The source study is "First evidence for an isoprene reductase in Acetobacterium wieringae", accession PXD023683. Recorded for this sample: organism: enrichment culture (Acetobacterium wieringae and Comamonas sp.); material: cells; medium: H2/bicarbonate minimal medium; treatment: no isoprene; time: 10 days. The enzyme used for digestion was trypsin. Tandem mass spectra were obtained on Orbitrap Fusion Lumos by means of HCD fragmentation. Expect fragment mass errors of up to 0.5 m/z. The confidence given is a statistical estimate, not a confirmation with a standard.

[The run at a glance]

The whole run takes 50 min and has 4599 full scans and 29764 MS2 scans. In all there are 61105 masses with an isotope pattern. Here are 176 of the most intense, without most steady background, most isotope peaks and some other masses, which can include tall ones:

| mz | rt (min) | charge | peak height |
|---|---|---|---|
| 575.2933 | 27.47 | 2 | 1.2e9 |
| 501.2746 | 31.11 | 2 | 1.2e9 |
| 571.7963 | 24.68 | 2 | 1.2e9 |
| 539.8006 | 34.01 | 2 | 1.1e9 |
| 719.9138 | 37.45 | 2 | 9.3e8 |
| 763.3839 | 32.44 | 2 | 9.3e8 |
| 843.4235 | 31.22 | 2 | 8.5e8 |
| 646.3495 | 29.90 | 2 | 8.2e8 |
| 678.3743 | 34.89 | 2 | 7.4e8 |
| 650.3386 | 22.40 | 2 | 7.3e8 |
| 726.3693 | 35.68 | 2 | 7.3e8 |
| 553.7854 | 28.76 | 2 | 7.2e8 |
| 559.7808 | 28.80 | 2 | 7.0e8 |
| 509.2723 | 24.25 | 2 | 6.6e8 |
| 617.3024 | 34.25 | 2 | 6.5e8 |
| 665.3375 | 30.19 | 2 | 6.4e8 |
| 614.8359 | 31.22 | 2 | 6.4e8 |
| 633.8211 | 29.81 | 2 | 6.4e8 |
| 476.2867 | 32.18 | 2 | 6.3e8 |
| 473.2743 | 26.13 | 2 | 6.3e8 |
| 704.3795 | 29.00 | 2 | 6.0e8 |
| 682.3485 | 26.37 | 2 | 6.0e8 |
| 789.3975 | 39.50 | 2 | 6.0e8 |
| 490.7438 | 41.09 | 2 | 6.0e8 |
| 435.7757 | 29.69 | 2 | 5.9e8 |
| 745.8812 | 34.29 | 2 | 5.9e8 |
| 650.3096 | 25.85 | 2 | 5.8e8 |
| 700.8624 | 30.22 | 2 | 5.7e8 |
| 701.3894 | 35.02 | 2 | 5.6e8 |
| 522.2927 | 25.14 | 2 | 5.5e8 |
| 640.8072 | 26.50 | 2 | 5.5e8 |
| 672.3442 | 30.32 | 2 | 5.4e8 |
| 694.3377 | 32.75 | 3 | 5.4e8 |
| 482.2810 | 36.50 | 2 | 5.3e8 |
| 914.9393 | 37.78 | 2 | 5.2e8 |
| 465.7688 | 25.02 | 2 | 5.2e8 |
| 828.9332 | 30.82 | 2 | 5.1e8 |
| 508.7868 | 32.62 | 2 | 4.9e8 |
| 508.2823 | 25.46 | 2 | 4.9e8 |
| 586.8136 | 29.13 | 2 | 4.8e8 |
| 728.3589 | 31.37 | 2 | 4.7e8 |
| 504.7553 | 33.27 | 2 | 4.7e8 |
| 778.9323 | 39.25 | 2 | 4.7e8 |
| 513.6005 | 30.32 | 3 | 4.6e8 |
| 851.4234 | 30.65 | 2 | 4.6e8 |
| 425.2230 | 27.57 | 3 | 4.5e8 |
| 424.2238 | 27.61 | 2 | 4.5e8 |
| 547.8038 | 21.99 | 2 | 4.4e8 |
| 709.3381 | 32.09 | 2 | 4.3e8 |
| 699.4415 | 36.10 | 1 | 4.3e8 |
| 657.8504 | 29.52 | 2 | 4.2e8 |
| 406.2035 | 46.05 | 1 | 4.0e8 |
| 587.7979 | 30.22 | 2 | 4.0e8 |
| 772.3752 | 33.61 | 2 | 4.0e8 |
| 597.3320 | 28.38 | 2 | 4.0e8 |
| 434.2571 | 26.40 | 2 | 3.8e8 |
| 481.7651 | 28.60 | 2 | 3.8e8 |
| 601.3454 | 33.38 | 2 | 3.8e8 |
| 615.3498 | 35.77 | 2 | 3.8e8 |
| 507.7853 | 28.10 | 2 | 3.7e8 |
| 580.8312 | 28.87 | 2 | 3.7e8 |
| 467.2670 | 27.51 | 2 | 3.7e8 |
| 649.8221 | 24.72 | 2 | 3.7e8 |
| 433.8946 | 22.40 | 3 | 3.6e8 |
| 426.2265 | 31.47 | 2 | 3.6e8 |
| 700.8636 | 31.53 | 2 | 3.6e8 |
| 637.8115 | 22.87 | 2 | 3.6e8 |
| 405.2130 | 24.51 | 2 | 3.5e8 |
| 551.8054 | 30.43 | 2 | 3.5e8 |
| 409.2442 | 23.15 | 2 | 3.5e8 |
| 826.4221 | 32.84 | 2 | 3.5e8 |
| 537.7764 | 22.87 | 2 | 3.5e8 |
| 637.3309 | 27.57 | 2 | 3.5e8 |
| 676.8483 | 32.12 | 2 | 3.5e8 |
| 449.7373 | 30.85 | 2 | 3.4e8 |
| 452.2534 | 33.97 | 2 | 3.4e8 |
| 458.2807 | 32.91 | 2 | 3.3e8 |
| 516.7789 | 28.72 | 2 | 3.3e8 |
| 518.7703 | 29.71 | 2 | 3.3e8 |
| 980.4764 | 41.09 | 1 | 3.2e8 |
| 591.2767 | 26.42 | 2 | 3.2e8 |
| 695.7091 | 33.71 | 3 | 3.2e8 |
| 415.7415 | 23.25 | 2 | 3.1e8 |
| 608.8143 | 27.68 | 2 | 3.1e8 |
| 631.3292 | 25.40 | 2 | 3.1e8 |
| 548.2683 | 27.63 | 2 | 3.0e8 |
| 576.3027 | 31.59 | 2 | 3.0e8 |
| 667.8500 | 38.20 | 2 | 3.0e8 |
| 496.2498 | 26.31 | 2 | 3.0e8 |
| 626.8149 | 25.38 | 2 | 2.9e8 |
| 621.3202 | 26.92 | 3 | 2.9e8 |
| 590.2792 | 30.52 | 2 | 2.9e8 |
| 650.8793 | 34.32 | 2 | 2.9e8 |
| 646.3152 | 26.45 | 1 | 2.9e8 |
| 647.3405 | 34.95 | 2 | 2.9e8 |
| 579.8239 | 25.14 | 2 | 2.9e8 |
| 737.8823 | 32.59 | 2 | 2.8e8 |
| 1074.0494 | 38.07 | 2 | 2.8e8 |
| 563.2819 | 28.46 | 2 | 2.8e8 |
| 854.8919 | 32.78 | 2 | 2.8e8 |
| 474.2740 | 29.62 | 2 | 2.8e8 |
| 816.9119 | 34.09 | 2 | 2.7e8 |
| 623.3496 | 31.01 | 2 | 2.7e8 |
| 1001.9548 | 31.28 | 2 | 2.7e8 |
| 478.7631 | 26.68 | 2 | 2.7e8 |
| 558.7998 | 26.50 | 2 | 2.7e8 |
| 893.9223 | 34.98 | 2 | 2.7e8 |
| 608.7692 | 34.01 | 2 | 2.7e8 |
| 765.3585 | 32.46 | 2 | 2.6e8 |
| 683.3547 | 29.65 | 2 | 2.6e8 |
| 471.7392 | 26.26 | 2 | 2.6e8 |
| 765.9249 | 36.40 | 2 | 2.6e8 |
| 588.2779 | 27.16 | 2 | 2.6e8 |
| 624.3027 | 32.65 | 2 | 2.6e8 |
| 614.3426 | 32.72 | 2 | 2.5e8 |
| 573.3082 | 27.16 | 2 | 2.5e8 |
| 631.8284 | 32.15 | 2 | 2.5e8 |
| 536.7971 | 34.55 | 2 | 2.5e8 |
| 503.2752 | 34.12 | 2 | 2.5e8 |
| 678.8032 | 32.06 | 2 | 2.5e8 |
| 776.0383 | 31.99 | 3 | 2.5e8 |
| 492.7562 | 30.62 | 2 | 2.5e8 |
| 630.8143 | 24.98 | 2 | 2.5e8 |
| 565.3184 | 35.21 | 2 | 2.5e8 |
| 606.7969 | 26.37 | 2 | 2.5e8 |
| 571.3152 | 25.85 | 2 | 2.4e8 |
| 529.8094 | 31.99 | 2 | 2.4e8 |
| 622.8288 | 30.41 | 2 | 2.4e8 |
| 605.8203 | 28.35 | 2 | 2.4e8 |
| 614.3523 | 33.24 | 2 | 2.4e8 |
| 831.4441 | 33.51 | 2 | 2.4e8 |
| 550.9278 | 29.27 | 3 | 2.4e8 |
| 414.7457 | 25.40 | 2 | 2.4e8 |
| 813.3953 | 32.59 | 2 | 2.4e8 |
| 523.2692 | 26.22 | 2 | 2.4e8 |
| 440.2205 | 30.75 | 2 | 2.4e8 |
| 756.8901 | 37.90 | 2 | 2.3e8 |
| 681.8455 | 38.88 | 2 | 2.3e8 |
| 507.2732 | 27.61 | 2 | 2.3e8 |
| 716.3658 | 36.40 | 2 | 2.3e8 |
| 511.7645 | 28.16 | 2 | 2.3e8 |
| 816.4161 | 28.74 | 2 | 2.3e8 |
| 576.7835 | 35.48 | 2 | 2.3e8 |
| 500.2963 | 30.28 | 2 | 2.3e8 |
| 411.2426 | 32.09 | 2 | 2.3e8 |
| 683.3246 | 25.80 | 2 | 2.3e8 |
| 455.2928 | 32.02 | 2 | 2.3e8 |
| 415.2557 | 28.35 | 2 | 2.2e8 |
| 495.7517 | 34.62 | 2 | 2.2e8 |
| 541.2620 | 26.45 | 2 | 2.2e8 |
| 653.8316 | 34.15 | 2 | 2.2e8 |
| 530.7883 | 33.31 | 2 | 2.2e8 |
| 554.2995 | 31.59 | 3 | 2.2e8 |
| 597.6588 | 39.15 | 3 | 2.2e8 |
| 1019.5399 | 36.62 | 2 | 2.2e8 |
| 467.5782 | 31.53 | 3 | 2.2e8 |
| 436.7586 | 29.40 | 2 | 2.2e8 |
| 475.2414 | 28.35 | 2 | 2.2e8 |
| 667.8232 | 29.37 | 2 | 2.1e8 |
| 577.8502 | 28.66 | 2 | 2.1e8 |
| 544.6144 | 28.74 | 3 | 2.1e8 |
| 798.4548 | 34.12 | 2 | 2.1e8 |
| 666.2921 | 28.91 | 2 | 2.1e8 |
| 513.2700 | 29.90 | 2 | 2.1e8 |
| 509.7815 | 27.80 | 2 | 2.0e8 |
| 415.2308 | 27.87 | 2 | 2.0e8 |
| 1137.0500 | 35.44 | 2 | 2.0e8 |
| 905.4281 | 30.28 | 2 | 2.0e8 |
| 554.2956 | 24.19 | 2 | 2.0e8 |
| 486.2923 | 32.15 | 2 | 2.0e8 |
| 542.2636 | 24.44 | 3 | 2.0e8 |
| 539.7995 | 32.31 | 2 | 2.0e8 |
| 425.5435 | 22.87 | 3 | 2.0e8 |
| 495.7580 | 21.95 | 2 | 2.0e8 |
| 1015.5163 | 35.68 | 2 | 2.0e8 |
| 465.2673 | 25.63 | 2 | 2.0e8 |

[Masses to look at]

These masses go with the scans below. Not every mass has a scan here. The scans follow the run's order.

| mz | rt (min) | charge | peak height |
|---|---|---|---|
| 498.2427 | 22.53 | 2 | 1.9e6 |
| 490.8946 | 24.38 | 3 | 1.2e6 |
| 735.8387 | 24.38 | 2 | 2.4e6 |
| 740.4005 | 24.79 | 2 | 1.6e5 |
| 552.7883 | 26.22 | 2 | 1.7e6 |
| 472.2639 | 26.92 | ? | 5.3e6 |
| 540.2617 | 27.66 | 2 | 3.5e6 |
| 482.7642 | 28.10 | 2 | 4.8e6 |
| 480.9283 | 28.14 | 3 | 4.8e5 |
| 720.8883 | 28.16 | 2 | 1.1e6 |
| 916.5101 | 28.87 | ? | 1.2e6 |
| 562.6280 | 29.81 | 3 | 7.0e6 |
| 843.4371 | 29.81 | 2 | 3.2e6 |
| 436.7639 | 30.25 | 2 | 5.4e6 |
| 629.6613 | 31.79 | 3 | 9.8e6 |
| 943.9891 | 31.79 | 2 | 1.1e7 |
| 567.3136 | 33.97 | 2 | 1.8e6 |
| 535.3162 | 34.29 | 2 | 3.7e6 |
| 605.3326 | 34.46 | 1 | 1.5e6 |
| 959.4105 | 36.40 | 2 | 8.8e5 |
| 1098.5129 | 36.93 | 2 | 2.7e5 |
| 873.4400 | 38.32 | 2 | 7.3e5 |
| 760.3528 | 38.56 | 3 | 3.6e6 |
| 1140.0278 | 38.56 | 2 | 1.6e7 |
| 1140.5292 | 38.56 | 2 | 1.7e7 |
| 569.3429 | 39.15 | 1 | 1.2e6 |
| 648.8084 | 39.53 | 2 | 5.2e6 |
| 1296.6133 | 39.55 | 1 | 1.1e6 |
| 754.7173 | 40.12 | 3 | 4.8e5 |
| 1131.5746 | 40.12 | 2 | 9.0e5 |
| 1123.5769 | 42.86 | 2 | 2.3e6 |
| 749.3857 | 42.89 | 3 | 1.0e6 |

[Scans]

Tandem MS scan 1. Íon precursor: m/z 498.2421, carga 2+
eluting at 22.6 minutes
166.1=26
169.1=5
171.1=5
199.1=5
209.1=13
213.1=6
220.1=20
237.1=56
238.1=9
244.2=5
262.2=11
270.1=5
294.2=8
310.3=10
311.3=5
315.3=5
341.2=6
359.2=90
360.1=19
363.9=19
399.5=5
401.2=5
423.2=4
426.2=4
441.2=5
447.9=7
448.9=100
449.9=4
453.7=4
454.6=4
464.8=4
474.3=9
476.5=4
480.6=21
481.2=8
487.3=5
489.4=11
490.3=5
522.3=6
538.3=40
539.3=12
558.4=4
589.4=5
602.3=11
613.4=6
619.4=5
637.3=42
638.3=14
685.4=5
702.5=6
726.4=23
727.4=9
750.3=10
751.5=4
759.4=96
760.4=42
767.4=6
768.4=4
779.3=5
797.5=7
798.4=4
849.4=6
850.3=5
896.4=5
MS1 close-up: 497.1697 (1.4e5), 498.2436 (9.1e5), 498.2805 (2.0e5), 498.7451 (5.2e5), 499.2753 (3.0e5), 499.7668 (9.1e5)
Annotated peaks: 209.1 a2 | 220.1 b2-NH3 | 237.1 b2 | 244.2 y2-H2O | 262.2 y2 | 294.2 b3 | 341.2 y3-H2O | 359.2 y3 | 360.1 y3 iso1 | 448.9 y8^2 | 474.3 y4 | 489.4 precursor-H2O^2 | 522.3 b5 | 589.4 y5 | 637.3 b6 | 638.3 b6 iso1 | 685.4 y6-NH3 | 702.5 y6 | 759.4 y7 | 760.4 y7 iso1 | 849.4 b8 | 896.4 y8
Ranked matches: {"VHGLDDPDK": 0.99}

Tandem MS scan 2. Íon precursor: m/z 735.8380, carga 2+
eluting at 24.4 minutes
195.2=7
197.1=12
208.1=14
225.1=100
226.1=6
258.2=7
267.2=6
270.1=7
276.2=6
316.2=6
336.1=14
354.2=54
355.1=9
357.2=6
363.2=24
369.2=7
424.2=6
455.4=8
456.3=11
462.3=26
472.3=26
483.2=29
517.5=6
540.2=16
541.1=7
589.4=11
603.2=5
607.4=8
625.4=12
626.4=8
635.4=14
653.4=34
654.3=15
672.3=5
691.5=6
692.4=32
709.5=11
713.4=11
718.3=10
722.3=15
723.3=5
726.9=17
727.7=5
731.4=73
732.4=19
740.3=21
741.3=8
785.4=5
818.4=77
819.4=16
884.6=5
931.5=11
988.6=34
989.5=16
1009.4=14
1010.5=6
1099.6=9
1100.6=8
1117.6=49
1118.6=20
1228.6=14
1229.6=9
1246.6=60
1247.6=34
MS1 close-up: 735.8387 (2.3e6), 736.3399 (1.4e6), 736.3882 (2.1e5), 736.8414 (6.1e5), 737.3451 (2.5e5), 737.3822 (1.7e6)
Annotated peaks: 197.1 a2 | 208.1 b2-NH3 | 225.1 b2 | 258.2 y2-H2O | 276.2 y2 | 336.1 b3-H2O | 354.2 b3 | 355.1 b3 iso1 | 357.2 y7-H2O^2 | 363.2 y3 | 462.3 y4 | 483.2 b4 | 540.2 b5 | 541.1 b5 iso1 | 625.4 a6 | 635.4 b6-H2O | 653.4 b6 | 654.3 b6 iso1 | 692.4 y13^2 | 713.4 y7-H2O | 722.3 b7-H2O | 726.9 precursor-H2O^2 | 731.4 y7 | 732.4 y7 iso1 | 740.3 b7 | 741.3 b7 iso1 | 818.4 y8 | 931.5 y9 | 988.6 y10 | 989.5 y10 iso1 | 1009.4 b10 | 1010.5 b10 iso1 | 1099.6 y11-H2O | 1117.6 y11 | 1118.6 y11 iso1 | 1228.6 y12-H2O | 1229.6 y12-H2O iso1 | 1246.6 y12 | 1247.6 y12 iso1
Ranked matches: {"SHEEGISPGDVSEK": 0.99}

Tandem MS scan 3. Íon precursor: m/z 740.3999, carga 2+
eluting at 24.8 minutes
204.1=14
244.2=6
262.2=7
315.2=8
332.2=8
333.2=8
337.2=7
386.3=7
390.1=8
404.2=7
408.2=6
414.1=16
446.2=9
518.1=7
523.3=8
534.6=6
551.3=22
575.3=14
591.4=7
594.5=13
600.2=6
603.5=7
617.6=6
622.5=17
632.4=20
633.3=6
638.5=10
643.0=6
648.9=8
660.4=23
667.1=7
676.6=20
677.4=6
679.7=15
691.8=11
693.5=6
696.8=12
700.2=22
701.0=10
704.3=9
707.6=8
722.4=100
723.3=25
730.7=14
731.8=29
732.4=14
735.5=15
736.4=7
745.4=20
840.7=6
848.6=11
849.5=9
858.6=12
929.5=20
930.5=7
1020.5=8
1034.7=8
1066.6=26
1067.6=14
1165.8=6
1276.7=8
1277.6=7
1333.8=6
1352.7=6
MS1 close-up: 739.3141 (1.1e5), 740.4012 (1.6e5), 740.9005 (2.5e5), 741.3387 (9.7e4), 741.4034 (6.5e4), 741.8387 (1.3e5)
Annotated peaks: 204.1 y2 | 332.2 y4 | 386.3 a4 | 446.2 y5 | 523.3 a5 | 551.3 b5 | 575.3 y6 | 594.5 a6 or b12-H2O^2 | 603.5 b12^2 | 622.5 b6 | 632.4 y7 | 633.3 y7 iso1 | 676.6 y14^2 | 707.6 a7 | 731.8 precursor-H2O^2 | 735.5 b7 | 736.4 b7 iso1 | 745.4 y8 | 848.6 b8 | 858.6 y9 | 929.5 y10 | 930.5 y10 iso1 | 1034.7 b10 | 1066.6 y11 | 1067.6 y11 iso1 | 1276.7 b13
Ranked matches: {"KGEVHAILGENGAGK": 0.99}

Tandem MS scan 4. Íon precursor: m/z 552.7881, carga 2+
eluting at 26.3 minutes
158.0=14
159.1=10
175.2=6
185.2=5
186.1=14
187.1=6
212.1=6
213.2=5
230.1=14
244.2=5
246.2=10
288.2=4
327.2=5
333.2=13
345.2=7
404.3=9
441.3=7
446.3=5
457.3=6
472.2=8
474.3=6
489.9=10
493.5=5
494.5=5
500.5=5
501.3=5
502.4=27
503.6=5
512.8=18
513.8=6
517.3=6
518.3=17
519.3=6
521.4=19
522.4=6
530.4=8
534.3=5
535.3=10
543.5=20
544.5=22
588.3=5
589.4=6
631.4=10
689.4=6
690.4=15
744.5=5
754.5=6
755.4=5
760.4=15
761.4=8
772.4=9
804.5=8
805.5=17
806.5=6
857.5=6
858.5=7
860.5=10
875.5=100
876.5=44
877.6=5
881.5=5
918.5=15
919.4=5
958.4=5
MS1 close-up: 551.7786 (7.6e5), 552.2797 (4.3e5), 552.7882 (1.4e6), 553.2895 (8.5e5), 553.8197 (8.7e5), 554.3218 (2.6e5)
Annotated peaks: 212.1 b2-H2O | 230.1 b2 | 327.2 b3-H2O | 333.2 y2 | 345.2 b3 | 404.3 y3 | 457.3 b4-NH3 | 474.3 b4 | 501.3 y4-NH3 | 502.4 y8^2 | 518.3 y4 | 519.3 y4 iso1 | 631.4 y5 | 754.5 b7-H2O | 760.4 y6 | 761.4 y6 iso1 | 772.4 b7 | 857.5 y7-H2O | 858.5 y7-NH3 | 875.5 y7 | 876.5 y7 iso1 | 958.4 b8
Ranked matches: {"TKDEINAWK": 0.99}

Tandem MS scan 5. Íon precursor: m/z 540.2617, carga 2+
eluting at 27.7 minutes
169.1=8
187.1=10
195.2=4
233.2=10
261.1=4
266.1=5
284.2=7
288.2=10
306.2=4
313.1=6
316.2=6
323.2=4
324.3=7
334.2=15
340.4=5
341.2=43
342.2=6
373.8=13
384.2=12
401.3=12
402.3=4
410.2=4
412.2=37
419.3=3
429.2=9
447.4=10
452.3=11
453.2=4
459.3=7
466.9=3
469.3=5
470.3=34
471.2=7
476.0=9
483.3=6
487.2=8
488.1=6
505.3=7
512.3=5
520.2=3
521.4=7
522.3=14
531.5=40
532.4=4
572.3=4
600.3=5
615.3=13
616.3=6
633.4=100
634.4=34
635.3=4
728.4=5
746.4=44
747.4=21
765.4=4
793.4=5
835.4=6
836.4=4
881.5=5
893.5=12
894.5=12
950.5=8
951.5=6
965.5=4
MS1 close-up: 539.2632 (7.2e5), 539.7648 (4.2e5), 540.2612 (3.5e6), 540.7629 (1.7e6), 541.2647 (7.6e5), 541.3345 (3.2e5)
Annotated peaks: 169.1 b2-H2O | 187.1 b2 | 266.1 y2-H2O | 284.2 y2 | 306.2 a3 | 316.2 b3-H2O | 323.2 y3-H2O | 324.3 y3-NH3 | 334.2 b3 | 341.2 y3 | 373.8 y6^2 | 419.3 a4 | 429.2 b4-H2O | 447.4 b4 or y7^2 | 452.3 y4-H2O | 470.3 y4 | 471.2 y4 iso1 | 476.0 y8^2 | 531.5 precursor-H2O^2 | 615.3 y5-H2O | 633.4 y5 | 634.4 y5 iso1 | 728.4 y6-H2O | 746.4 y6 | 747.4 y6 iso1 | 893.5 y7 | 950.5 y8 | 951.5 y8 iso1
Ranked matches: {"EGFLYEGHK": 0.99}

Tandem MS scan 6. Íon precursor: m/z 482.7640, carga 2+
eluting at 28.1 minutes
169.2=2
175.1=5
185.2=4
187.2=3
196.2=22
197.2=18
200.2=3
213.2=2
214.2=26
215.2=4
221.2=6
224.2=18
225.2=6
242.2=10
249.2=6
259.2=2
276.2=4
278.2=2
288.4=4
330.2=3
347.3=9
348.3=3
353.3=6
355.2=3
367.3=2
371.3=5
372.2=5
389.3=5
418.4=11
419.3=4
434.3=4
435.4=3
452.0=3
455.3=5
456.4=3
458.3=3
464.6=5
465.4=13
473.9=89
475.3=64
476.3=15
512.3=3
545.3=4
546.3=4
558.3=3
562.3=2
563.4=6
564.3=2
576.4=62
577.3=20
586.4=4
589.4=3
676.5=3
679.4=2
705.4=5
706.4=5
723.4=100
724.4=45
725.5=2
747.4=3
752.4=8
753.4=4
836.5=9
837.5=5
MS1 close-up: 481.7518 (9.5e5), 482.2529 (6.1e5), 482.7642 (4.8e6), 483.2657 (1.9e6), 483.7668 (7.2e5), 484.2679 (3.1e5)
Annotated peaks: 175.1 y1 | 214.2 a2 | 224.2 b2-H2O | 242.2 b2 | 259.2 y2-NH3 | 276.2 y2 | 330.2 y3-NH3 | 347.3 y3 | 371.3 b3-H2O | 372.2 b3-NH3 | 389.3 b3 | 418.4 y4 | 419.3 y4 iso1 | 458.3 y5-NH3 | 473.9 precursor-H2O^2 | 475.3 y5 | 476.3 y5 iso1 | 558.3 y6-H2O | 576.4 y6 | 577.3 y6 iso1 | 705.4 y7-H2O | 723.4 y7 | 724.4 y7 iso1 | 836.5 y8 | 837.5 y8 iso1
Ranked matches: {"QLFTGAATR": 0.99}

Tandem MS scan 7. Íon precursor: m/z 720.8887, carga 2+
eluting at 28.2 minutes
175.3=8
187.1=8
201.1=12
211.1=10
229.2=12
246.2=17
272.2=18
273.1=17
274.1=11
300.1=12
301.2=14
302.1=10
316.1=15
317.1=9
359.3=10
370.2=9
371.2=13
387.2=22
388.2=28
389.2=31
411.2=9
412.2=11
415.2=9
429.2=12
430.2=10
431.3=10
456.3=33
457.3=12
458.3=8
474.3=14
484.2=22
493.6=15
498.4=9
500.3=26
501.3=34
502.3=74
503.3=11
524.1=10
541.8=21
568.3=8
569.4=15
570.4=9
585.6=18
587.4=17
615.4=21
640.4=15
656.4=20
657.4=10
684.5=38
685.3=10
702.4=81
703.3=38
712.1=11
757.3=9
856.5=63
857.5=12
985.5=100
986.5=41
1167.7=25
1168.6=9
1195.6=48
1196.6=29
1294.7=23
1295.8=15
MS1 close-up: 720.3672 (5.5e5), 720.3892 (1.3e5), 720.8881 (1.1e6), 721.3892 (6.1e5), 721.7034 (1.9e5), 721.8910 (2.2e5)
Annotated peaks: 211.1 b2-NH3 | 229.2 y2-NH3 | 246.2 y2 | 359.3 y3 | 456.3 y4 | 457.3 y4 iso1 | 541.8 b10^2 | 568.3 y5-NH3 | 569.4 b5 | 656.4 a6 | 684.5 b6 | 685.3 b6 iso1 | 712.1 precursor-H2O^2 | 757.3 y7 | 856.5 b8 | 857.5 b8 iso1 | 985.5 b9 | 986.5 b9 iso1 | 1167.7 a11 | 1195.6 b11 | 1294.7 b12 | 1295.8 b12 iso1
Ranked matches: {"AREIVDGDEPLVK": 0.99}

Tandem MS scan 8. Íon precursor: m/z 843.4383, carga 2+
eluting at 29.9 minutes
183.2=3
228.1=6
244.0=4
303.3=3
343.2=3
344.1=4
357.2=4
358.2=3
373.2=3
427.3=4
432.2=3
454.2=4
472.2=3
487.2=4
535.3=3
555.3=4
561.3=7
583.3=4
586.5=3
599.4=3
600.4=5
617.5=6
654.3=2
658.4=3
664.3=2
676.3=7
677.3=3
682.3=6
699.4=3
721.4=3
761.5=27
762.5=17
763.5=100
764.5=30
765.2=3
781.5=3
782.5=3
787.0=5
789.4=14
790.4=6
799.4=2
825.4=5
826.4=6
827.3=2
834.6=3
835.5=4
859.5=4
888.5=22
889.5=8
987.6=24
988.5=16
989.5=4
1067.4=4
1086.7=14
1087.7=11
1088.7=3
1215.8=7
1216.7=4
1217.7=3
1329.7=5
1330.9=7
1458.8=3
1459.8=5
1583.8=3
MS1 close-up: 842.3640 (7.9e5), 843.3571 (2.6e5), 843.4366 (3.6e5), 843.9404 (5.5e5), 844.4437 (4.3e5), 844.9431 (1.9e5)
Annotated peaks: 228.1 b2 | 303.3 y2 | 357.2 b3 | 432.2 y3 | 454.2 b4-NH3 | 561.3 y4 | 583.3 b5-NH3 | 600.4 b5 | 658.4 y5-H2O | 676.3 y5 | 677.3 y5 iso1 | 682.3 b6-NH3 | 699.4 b6 | 761.5 b13-H2O^2 | 781.5 b7-NH3 | 787.0 y13^2 | 789.4 y6 | 790.4 y6 iso1 | 834.6 precursor-H2O^2 | 888.5 y7 | 889.5 y7 iso1 | 987.6 y8 | 988.5 y8 iso1 | 1086.7 y9 | 1087.7 y9 iso1 | 1215.8 y10 | 1216.7 y10 iso1 | 1329.7 y11 | 1458.8 y12
Ranked matches: {"LNENEVVVLDEERK": 0.99}

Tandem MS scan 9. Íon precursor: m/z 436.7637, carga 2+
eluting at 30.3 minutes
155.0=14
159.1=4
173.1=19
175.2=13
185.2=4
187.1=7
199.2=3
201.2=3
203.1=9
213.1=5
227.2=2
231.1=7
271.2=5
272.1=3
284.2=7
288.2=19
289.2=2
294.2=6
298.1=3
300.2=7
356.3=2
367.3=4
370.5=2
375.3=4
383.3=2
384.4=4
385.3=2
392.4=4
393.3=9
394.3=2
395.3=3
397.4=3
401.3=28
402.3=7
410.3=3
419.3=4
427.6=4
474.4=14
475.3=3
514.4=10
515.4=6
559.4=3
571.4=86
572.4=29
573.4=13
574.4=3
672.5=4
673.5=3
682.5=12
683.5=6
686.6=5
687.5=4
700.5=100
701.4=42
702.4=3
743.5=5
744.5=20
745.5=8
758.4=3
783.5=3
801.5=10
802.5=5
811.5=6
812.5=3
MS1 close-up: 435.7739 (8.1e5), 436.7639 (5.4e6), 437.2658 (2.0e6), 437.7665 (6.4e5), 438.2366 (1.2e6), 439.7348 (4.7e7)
Annotated peaks: 155.0 b2-H2O | 173.1 b2 | 175.2 y1 | 271.2 y2-NH3 | 284.2 b3-H2O | 288.2 y2 | 383.3 y3-H2O | 401.3 y3 | 402.3 y3 iso1 | 514.4 y4 | 571.4 y5 | 572.4 y5 iso1 | 682.5 y6-H2O | 700.5 y6 | 701.4 y6 iso1 | 783.5 y7-H2O | 801.5 y7 | 802.5 y7 iso1
Ranked matches: {"ATEGLIIR": 0.99}

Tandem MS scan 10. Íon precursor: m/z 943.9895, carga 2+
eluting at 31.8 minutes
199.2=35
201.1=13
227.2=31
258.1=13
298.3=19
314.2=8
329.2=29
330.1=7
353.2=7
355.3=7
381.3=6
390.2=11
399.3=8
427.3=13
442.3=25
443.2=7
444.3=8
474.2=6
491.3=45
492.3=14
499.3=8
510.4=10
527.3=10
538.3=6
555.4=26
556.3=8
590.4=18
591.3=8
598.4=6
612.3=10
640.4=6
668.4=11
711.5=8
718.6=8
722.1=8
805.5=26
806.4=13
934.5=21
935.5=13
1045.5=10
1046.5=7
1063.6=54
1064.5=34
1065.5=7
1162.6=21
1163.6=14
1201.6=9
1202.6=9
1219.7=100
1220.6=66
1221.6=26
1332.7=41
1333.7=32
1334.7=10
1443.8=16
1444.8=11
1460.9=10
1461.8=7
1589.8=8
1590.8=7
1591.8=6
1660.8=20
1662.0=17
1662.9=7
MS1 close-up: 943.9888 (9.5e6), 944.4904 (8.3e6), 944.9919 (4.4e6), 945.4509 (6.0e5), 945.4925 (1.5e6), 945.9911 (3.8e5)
Annotated peaks: 199.2 a2 | 227.2 b2 | 258.1 y2-H2O | 298.3 b3 | 390.2 y3 | 399.3 a4 | 427.3 b4 | 474.2 y4-NH3 | 491.3 y4 | 492.3 y4 iso1 | 527.3 a5 | 538.3 b5-NH3 | 555.4 b5 | 556.3 b5 iso1 | 590.4 y5 | 591.3 y5 iso1 | 640.4 a6 | 668.4 b6 | 718.6 y6 | 722.1 y13-H2O^2 | 805.5 y7 | 806.4 y7 iso1 | 934.5 y8 | 1045.5 y9-H2O | 1063.6 y9 | 1064.5 y9 iso1 | 1162.6 y10 | 1163.6 y10 iso1 | 1201.6 y11-H2O | 1219.7 y11 | 1220.6 y11 iso1 | 1332.7 y12 | 1333.7 y12 iso1 | 1443.8 y13-NH3 | 1444.8 y13-NH3 iso1 | 1460.9 y13 | 1461.8 y13 iso1 | 1589.8 y14 | 1590.8 y14 iso1 | 1660.8 y15 | 1662.0 y15 iso1
Ranked matches: {"IIAEQLGVEESQVTNEK": 0.99}

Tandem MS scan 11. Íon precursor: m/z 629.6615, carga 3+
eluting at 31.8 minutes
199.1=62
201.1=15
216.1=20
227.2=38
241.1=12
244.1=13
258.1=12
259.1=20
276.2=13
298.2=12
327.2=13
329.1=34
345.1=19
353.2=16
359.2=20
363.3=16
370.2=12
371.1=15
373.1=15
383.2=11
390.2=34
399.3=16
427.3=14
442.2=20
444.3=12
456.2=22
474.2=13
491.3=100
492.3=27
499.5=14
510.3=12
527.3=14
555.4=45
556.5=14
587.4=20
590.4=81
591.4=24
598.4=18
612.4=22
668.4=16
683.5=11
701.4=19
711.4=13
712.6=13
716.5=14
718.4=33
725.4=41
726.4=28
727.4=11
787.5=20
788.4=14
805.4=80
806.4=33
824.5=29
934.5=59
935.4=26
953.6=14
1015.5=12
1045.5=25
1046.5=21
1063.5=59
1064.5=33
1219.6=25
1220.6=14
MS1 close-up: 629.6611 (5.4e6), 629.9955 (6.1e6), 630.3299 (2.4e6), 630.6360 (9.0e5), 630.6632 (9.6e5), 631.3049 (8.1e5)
Same neutral mass as scan 10, in a different charge state and at about the same time. The peaks in common include that scan's y3, y4, y5, y6, y7, y8, y9 and y11.
Annotated peaks: 199.1 a2 | 227.2 b2 | 258.1 y2-H2O | 259.1 y2-NH3 | 276.2 y2 | 298.2 b3 | 390.2 y3 | 427.3 b4 | 474.2 y4-NH3 | 491.3 y4 | 492.3 y4 iso1 | 527.3 a5 | 555.4 b5 | 556.5 b5 iso1 | 590.4 y5 | 591.4 y5 iso1 | 668.4 b6 | 701.4 y6-NH3 | 718.4 y6 | 725.4 b7 | 805.4 y7 | 824.5 b8 | 934.5 y8 | 935.4 y8 iso1 | 953.6 b9 | 1045.5 y9-H2O | 1046.5 y9-H2O iso1 | 1063.5 y9 | 1064.5 y9 iso1 | 1219.6 y11 | 1220.6 y11 iso1
Ranked matches: {"IIAEQLGVEESQVTNEK": 0.99}

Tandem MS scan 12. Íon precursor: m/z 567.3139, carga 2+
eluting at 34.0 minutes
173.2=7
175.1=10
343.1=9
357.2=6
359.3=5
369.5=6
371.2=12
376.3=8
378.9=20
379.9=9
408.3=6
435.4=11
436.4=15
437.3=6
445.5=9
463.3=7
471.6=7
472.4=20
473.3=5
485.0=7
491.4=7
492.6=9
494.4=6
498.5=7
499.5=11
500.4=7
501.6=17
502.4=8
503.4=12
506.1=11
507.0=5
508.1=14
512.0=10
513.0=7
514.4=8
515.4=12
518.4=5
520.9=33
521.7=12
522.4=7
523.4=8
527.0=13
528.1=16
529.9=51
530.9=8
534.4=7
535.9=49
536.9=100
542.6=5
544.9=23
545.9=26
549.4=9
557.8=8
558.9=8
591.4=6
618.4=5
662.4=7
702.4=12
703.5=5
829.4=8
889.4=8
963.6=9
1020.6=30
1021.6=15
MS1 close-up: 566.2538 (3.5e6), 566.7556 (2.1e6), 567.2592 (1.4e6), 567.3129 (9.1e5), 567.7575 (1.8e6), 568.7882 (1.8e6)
Annotated peaks: 343.1 b4 | 359.3 y3 | 472.4 b5 | 473.3 b5 iso1 | 498.5 y5-NH3 | 515.4 y5 | 591.4 a6 | 662.4 y6 | 963.6 y9 | 1020.6 y10 | 1021.6 y10 iso1
Ranked matches: {"IGGDEFGVIVK": 0.90}

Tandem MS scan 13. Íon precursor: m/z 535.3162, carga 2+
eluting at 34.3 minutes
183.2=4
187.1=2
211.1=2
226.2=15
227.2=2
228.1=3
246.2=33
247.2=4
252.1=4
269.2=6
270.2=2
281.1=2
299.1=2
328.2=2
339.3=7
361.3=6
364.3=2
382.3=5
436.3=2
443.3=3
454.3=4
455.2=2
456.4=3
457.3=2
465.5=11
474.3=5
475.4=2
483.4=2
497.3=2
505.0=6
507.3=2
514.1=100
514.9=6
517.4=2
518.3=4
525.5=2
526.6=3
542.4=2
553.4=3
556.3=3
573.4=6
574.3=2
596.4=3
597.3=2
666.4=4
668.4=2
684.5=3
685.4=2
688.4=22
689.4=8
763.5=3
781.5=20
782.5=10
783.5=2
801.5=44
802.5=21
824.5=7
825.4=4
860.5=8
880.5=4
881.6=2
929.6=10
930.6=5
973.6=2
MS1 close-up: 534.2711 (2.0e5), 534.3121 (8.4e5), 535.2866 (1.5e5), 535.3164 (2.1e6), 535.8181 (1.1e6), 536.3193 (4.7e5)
Annotated peaks: 246.2 y2 | 252.1 b2-NH3 | 269.2 b2 | 361.3 y3 | 364.3 b3-H2O | 382.3 b3 | 465.5 y8^2 | 474.3 y4 | 497.3 b4 | 573.4 y5 | 574.3 y5 iso1 | 596.4 b5 | 688.4 y6 | 689.4 y6 iso1 | 801.5 y7 | 802.5 y7 iso1 | 824.5 b7 | 825.4 b7 iso1 | 929.6 y8 | 930.6 y8 iso1
Ranked matches: {"[Carbamyl]-PKIDVLDVK": 0.85, "another sequence or form": 0.15}

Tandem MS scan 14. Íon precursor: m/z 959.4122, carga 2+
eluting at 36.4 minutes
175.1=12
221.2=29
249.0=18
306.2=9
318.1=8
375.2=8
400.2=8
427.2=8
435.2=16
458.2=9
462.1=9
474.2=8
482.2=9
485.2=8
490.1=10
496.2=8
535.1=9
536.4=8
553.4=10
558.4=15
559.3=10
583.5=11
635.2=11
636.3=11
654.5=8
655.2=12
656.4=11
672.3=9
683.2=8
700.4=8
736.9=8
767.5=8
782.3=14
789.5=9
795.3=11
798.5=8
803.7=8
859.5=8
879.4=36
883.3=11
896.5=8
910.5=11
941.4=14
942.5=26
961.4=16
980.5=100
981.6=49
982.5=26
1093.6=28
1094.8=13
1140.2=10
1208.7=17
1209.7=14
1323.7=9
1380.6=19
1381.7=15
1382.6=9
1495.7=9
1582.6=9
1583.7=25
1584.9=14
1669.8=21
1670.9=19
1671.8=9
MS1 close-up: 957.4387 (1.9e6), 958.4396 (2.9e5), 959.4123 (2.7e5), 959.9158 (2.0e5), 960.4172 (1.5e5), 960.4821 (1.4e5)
Annotated peaks: 175.1 y1 | 221.2 a2 | 249.0 b2 | 318.1 b3-H2O | 435.2 y3 | 635.2 y5 | 782.3 y6 | 883.3 y7 | 980.5 y8 | 981.6 y8 iso1 | 1093.6 y9 | 1208.7 y10 | 1209.7 y10 iso1 | 1323.7 y11 | 1380.6 y12 | 1381.7 y12 iso1 | 1495.7 y13 | 1582.6 y14 | 1669.8 y15 | 1670.9 y15 iso1
Ranked matches: {"TFSSDGDDLPTFAEMER": 0.99}

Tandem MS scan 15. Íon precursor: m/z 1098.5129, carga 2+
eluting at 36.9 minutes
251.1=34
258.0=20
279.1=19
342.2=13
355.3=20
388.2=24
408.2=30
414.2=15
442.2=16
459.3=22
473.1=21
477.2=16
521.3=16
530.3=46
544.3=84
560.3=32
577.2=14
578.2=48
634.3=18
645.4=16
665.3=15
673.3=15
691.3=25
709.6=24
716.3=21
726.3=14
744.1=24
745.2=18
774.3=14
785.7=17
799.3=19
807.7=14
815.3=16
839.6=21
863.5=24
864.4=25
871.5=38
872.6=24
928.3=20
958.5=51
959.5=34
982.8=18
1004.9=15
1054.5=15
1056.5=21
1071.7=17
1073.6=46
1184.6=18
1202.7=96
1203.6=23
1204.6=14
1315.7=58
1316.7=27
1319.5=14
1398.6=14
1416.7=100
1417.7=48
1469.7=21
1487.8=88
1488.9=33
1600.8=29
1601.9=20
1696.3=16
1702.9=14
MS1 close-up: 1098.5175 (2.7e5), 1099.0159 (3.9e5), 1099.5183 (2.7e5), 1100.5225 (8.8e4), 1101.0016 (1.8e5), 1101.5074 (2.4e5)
Annotated peaks: 251.1 a2 | 279.1 b2 | 388.2 y3 | 408.2 b3 | 459.3 y4 | 477.2 b4-H2O | 530.3 y5 | 578.2 b5-H2O | 645.4 y6 | 691.3 b6-H2O | 774.3 y7 | 863.5 b8-H2O | 864.4 b8-NH3 | 871.5 y8 | 872.6 y8 iso1 | 958.5 y9 | 959.5 y9 iso1 | 1073.6 y10 | 1184.6 y11-H2O | 1202.7 y11 | 1203.6 y11 iso1 | 1315.7 y12 | 1316.7 y12 iso1 | 1416.7 y13 | 1417.7 y13 iso1 | 1469.7 y14-H2O | 1487.8 y14 | 1488.9 y14 iso1 | 1600.8 y15 | 1601.9 y15 iso1
Ranked matches: {"DYESTLATLEDSPEDAALQK": 0.99}

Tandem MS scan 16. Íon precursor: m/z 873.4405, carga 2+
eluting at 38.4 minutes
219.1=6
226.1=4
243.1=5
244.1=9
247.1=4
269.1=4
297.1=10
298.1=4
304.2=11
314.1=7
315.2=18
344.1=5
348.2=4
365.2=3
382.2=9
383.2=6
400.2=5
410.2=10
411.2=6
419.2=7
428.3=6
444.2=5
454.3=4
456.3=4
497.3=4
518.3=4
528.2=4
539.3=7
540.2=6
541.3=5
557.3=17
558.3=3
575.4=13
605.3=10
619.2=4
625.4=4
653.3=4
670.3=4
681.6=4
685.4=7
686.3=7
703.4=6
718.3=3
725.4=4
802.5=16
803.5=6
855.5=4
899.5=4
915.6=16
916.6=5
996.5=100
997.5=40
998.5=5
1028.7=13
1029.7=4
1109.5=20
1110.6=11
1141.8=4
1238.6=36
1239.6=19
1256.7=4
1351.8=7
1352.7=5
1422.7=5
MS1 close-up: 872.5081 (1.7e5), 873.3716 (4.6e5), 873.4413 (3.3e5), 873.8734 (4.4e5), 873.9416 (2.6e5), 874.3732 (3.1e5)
Annotated peaks: 219.1 a2 | 247.1 b2 | 419.2 y5 | 518.3 y6 | 557.3 y7-H2O | 575.4 y7 | 605.3 b5 | 685.4 y8-H2O | 703.4 y8 | 718.3 b6 | 802.5 y9 | 915.6 y10 | 1028.7 y11 | 1029.7 y11 iso1 | 1141.8 y12 | 1256.7 y13
Ranked matches: {"DMENDLLIVQGVAGSGK": 0.98}

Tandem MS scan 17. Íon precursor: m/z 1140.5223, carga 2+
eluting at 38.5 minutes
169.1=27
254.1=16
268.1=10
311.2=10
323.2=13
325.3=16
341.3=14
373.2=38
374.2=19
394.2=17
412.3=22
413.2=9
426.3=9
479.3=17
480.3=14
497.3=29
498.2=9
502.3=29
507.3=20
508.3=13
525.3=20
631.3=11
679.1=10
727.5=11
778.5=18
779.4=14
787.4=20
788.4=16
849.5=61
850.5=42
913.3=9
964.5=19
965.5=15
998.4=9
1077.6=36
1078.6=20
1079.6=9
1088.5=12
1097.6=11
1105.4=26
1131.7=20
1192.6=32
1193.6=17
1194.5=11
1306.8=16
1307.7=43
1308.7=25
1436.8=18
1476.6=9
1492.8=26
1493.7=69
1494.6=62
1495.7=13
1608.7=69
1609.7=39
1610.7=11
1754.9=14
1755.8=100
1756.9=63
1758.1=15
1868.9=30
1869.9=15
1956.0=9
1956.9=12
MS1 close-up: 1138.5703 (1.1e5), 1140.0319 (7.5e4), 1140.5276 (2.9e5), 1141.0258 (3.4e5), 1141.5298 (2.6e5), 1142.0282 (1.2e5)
Annotated peaks: 169.1 b2 | 268.1 b3 | 325.3 b4 | 373.2 y3 | 394.2 b5-H2O | 412.3 b5 | 497.3 a6 | 502.3 y4 | 507.3 b6-H2O | 525.3 b6 | 631.3 y5 | 778.5 y6 | 787.4 b8 | 849.5 y7 | 850.5 y7 iso1 | 964.5 y8 | 1077.6 y9 | 1078.6 y9 iso1 | 1088.5 b11 | 1105.4 y20^2 | 1131.7 precursor-H2O^2 | 1192.6 y10 | 1193.6 y10 iso1 | 1307.7 y11 | 1308.7 y11 iso1 | 1436.8 y12 | 1476.6 y13-NH3 | 1493.7 y13 | 1494.6 y13 iso1 | 1608.7 y14 | 1609.7 y14 iso1 | 1755.8 y15 | 1756.9 y15 iso1 | 1868.9 y16 | 1869.9 y16 iso1 | 1956.0 y17 | 1956.9 y17 iso1
Ranked matches: {"APVGSIFDGEN[Deamidated]DLDAFEEPTR": 0.95}

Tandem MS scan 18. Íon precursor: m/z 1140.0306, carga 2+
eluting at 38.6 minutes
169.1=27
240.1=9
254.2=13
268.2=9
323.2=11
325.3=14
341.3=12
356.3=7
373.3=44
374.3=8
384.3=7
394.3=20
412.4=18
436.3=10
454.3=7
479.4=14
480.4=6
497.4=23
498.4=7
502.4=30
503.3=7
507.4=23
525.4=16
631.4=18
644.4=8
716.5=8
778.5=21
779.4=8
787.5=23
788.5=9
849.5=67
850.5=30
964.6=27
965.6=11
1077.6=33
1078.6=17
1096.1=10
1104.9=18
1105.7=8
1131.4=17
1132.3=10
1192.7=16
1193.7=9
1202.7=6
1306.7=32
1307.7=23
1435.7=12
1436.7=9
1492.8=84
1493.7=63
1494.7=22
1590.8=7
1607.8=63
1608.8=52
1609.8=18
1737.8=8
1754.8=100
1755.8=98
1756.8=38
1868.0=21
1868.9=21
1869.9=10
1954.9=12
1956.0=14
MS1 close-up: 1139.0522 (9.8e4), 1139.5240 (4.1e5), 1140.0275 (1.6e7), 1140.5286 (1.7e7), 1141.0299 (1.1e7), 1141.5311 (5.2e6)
Against scan 17, the neutral mass is about 0.98 Da lighter. The peaks in common include scan 17's y3, y4, y5, y6, y7, y8, y9 and y10.
Annotated peaks: 169.1 b2 | 240.1 a3 | 268.2 b3 | 325.3 b4 | 356.3 y3-NH3 | 373.3 y3 | 374.3 y3 iso1 | 384.3 a5 | 394.3 b5-H2O | 412.4 b5 | 497.4 a6 | 502.4 y4 | 503.3 y4 iso1 | 507.4 b6-H2O | 525.4 b6 | 631.4 y5 | 644.4 a7 | 778.5 y6 | 779.4 y6 iso1 | 787.5 b8 | 788.5 b8 iso1 | 849.5 y7 | 850.5 y7 iso1 | 964.6 y8 | 965.6 y8 iso1 | 1077.6 y9 | 1078.6 y9 iso1 | 1104.9 y20^2 | 1131.4 precursor-H2O^2 | 1192.7 y10 | 1193.7 y10 iso1 | 1202.7 b12 | 1306.7 y11 | 1307.7 y11 iso1 | 1435.7 y12 | 1436.7 y12 iso1 | 1492.8 y13 | 1493.7 y13 iso1 | 1590.8 y14-NH3 | 1607.8 y14 | 1608.8 y14 iso1 | 1737.8 y15-NH3 | 1754.8 y15 | 1755.8 y15 iso1 | 1868.0 y16 | 1868.9 y16 iso1 | 1954.9 y17 | 1956.0 y17 iso1
Ranked matches: {"APVGSIFDGENDLDAFEEPTR": 0.99}

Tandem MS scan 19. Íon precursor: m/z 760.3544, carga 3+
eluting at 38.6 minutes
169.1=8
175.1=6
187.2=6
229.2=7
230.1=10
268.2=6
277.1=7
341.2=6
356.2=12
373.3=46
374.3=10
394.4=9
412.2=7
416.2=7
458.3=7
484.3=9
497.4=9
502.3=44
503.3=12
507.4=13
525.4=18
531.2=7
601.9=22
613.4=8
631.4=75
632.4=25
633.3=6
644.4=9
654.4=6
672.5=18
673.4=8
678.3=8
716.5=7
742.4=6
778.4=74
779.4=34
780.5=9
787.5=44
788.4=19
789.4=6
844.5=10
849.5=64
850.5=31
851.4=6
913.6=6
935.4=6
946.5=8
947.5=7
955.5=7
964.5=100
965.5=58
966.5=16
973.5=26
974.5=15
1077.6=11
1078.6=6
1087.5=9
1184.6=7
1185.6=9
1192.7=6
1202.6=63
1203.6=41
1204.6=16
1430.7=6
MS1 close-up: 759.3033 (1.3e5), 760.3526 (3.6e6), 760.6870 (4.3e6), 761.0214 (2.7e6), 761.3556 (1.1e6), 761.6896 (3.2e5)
The same neutral mass as scan 18, in a different charge state and at about the same time. The peaks in common include that scan's y3, y4, y5, y6, y7, y8, y9 and y10.
Annotated peaks: 169.1 b2 | 175.1 y1 | 187.2 y3^2 | 268.2 b3 | 356.2 y3-NH3 | 373.3 y3 | 374.3 y3 iso1 | 394.4 b5-H2O or b8^2 | 412.2 b5 | 484.3 y4-H2O | 497.4 a6 | 502.3 y4 | 503.3 y4 iso1 | 507.4 b6-H2O | 525.4 b6 | 601.9 b12^2 | 613.4 y5-H2O | 631.4 y5 | 632.4 y5 iso1 | 644.4 a7 | 654.4 b7-H2O | 672.5 b7 | 673.4 b7 iso1 | 742.4 b15-H2O^2 | 778.4 y6 | 779.4 y6 iso1 | 787.5 b8 | 788.4 b8 iso1 | 844.5 b9 | 849.5 y7 | 850.5 y7 iso1 | 946.5 y8-H2O | 955.5 b10-H2O | 964.5 y8 | 965.5 y8 iso1 | 973.5 b10 | 974.5 b10 iso1 | 1077.6 y9 | 1078.6 y9 iso1 | 1087.5 b11 | 1184.6 b12-H2O | 1185.6 b12-NH3 | 1192.7 y10 | 1202.6 b12 | 1203.6 b12 iso1 | 1430.7 b14
Ranked matches: {"APVGSIFDGENDLDAFEEPTR": 0.98}

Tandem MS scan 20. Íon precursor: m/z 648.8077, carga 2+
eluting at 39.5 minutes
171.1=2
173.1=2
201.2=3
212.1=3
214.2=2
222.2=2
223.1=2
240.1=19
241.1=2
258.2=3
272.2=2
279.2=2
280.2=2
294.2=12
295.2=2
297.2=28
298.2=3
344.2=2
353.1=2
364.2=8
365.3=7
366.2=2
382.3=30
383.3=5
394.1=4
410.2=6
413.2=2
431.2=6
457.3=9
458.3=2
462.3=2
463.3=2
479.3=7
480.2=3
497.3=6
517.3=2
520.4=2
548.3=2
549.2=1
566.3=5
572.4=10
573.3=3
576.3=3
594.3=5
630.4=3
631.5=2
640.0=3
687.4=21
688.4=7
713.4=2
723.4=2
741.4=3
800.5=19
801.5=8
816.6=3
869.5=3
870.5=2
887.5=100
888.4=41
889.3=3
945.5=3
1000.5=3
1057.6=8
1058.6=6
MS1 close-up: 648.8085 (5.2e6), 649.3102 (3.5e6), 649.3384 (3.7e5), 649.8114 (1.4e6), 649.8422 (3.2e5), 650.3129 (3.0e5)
Annotated peaks: 212.1 a2 | 222.2 b2-H2O | 240.1 b2 | 279.2 b3-H2O | 294.2 y2 | 297.2 b3 | 382.3 a4 | 410.2 b4 | 457.3 y3 | 458.3 y3 iso1 | 479.3 b5-H2O | 497.3 b5 | 572.4 y4 | 573.3 y4 iso1 | 640.0 precursor-H2O^2 | 687.4 y5 | 688.4 y5 iso1 | 800.5 y6 | 801.5 y6 iso1 | 869.5 y7-H2O | 887.5 y7 | 888.4 y7 iso1 | 1000.5 y8 | 1057.6 y9 | 1058.6 y9 iso1
Ranked matches: {"[Gln->pyro-Glu]-QQGISLDDYFK": 0.99}

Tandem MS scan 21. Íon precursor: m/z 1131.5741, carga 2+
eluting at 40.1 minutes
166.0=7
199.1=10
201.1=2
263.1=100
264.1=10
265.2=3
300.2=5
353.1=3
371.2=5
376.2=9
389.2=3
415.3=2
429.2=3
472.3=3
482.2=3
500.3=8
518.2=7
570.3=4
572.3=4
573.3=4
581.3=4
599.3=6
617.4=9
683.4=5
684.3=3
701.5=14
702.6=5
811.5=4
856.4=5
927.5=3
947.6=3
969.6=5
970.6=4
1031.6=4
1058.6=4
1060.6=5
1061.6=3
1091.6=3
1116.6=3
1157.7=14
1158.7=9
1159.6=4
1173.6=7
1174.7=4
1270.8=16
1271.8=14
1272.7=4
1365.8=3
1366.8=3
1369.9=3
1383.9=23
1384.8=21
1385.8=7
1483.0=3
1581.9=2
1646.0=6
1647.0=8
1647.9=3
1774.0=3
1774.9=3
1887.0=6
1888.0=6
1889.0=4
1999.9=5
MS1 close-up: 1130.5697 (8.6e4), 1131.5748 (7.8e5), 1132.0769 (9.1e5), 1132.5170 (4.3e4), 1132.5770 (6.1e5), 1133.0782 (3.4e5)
Annotated peaks: 166.0 y1 | 199.1 b2-H2O | 263.1 y2 | 300.2 b3-H2O | 371.2 b4-H2O | 376.2 y3 | 389.2 b4 | 472.3 y4-NH3 | 500.3 b5-H2O | 518.2 b5 | 570.3 y5-H2O | 599.3 b6-H2O | 617.4 b6 | 701.5 y6-H2O | 702.6 y6-H2O iso1 | 856.4 a9 | 927.5 y8-H2O | 1031.6 b10 | 1060.6 a11 | 1157.7 y10-NH3 | 1158.7 y10-NH3 iso1 | 1646.0 y15 | 1774.0 b17 | 1774.9 b17 iso1 | 1887.0 b18 | 1888.0 b18 iso1 | 1999.9 b19
Ranked matches: {"ESTAEVPLGFGTKPEMVIIPM[Oxidation]": 0.90}

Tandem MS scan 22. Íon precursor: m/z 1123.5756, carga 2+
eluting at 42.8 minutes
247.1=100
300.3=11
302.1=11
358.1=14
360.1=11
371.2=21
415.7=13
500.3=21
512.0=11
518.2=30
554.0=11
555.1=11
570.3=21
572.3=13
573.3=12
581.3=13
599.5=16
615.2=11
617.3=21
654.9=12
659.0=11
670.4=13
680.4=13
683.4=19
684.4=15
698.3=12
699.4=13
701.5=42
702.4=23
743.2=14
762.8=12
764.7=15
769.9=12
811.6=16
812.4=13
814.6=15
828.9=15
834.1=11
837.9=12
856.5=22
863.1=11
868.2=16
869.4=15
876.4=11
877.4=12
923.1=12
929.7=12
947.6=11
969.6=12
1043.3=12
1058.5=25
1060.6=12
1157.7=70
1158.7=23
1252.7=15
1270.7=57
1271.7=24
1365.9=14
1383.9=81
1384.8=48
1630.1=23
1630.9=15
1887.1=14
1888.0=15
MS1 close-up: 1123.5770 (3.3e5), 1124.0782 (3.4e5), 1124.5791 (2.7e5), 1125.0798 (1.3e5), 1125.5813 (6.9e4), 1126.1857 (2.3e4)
Against scan 21, this peptide measures about 16.00 Da lighter. Shared peaks include that scan's b5, b6 and b18. Shifted by that mass: scan 21's y2 to 247.1, y3 to 360.1.
Annotated peaks: 247.1 y2 | 360.1 y3 | 371.2 b4-H2O | 500.3 b5-H2O | 518.2 b5 | 572.3 y5 | 617.3 b6 | 701.5 y13-H2O^2 | 837.9 b16^2 | 929.7 y17^2 | 1060.6 a11 | 1887.1 b18 | 1888.0 b18 iso1
Ranked matches: {"ESTAEVPLGFGTKPEMVIIPM": 0.90}

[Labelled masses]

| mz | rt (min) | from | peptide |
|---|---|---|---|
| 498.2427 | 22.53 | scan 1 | VHGLDDPDK |
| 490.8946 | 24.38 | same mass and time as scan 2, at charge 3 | SHEEGISPGDVSEK |
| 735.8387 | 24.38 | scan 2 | SHEEGISPGDVSEK |
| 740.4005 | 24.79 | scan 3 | KGEVHAILGENGAGK |
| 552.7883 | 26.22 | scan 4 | TKDEINAWK |
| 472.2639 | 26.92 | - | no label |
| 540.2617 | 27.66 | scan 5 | EGFLYEGHK |
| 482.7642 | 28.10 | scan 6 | QLFTGAATR |
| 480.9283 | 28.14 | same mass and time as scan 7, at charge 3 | AREIVDGDEPLVK |
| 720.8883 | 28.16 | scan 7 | AREIVDGDEPLVK |
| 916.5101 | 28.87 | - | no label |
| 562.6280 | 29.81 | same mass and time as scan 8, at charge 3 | LNENEVVVLDEERK |
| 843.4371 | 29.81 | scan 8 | LNENEVVVLDEERK |
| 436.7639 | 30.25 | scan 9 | ATEGLIIR |
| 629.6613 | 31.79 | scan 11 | IIAEQLGVEESQVTNEK |
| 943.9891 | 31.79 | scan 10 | IIAEQLGVEESQVTNEK |
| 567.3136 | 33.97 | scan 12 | IGGDEFGVIVK |
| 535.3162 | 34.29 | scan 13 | [Carbamyl]-PKIDVLDVK |
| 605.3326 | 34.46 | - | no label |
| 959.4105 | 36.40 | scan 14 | TFSSDGDDLPTFAEMER |
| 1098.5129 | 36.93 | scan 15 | DYESTLATLEDSPEDAALQK |
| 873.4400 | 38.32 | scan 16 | DMENDLLIVQGVAGSGK |
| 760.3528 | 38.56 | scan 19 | APVGSIFDGENDLDAFEEPTR |
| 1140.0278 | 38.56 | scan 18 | APVGSIFDGENDLDAFEEPTR |
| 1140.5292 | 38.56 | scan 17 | APVGSIFDGEN[Deamidated]DLDAFEEPTR |
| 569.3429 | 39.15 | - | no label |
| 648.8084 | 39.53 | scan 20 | [Gln->pyro-Glu]-QQGISLDDYFK |
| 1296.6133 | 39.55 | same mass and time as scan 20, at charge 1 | [Gln->pyro-Glu]-QQGISLDDYFK |
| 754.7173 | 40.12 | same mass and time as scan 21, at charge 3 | ESTAEVPLGFGTKPEMVIIPM[Oxidation] |
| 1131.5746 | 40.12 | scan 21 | ESTAEVPLGFGTKPEMVIIPM[Oxidation] |
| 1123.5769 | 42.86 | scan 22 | ESTAEVPLGFGTKPEMVIIPM |
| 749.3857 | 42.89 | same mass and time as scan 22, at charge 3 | ESTAEVPLGFGTKPEMVIIPM |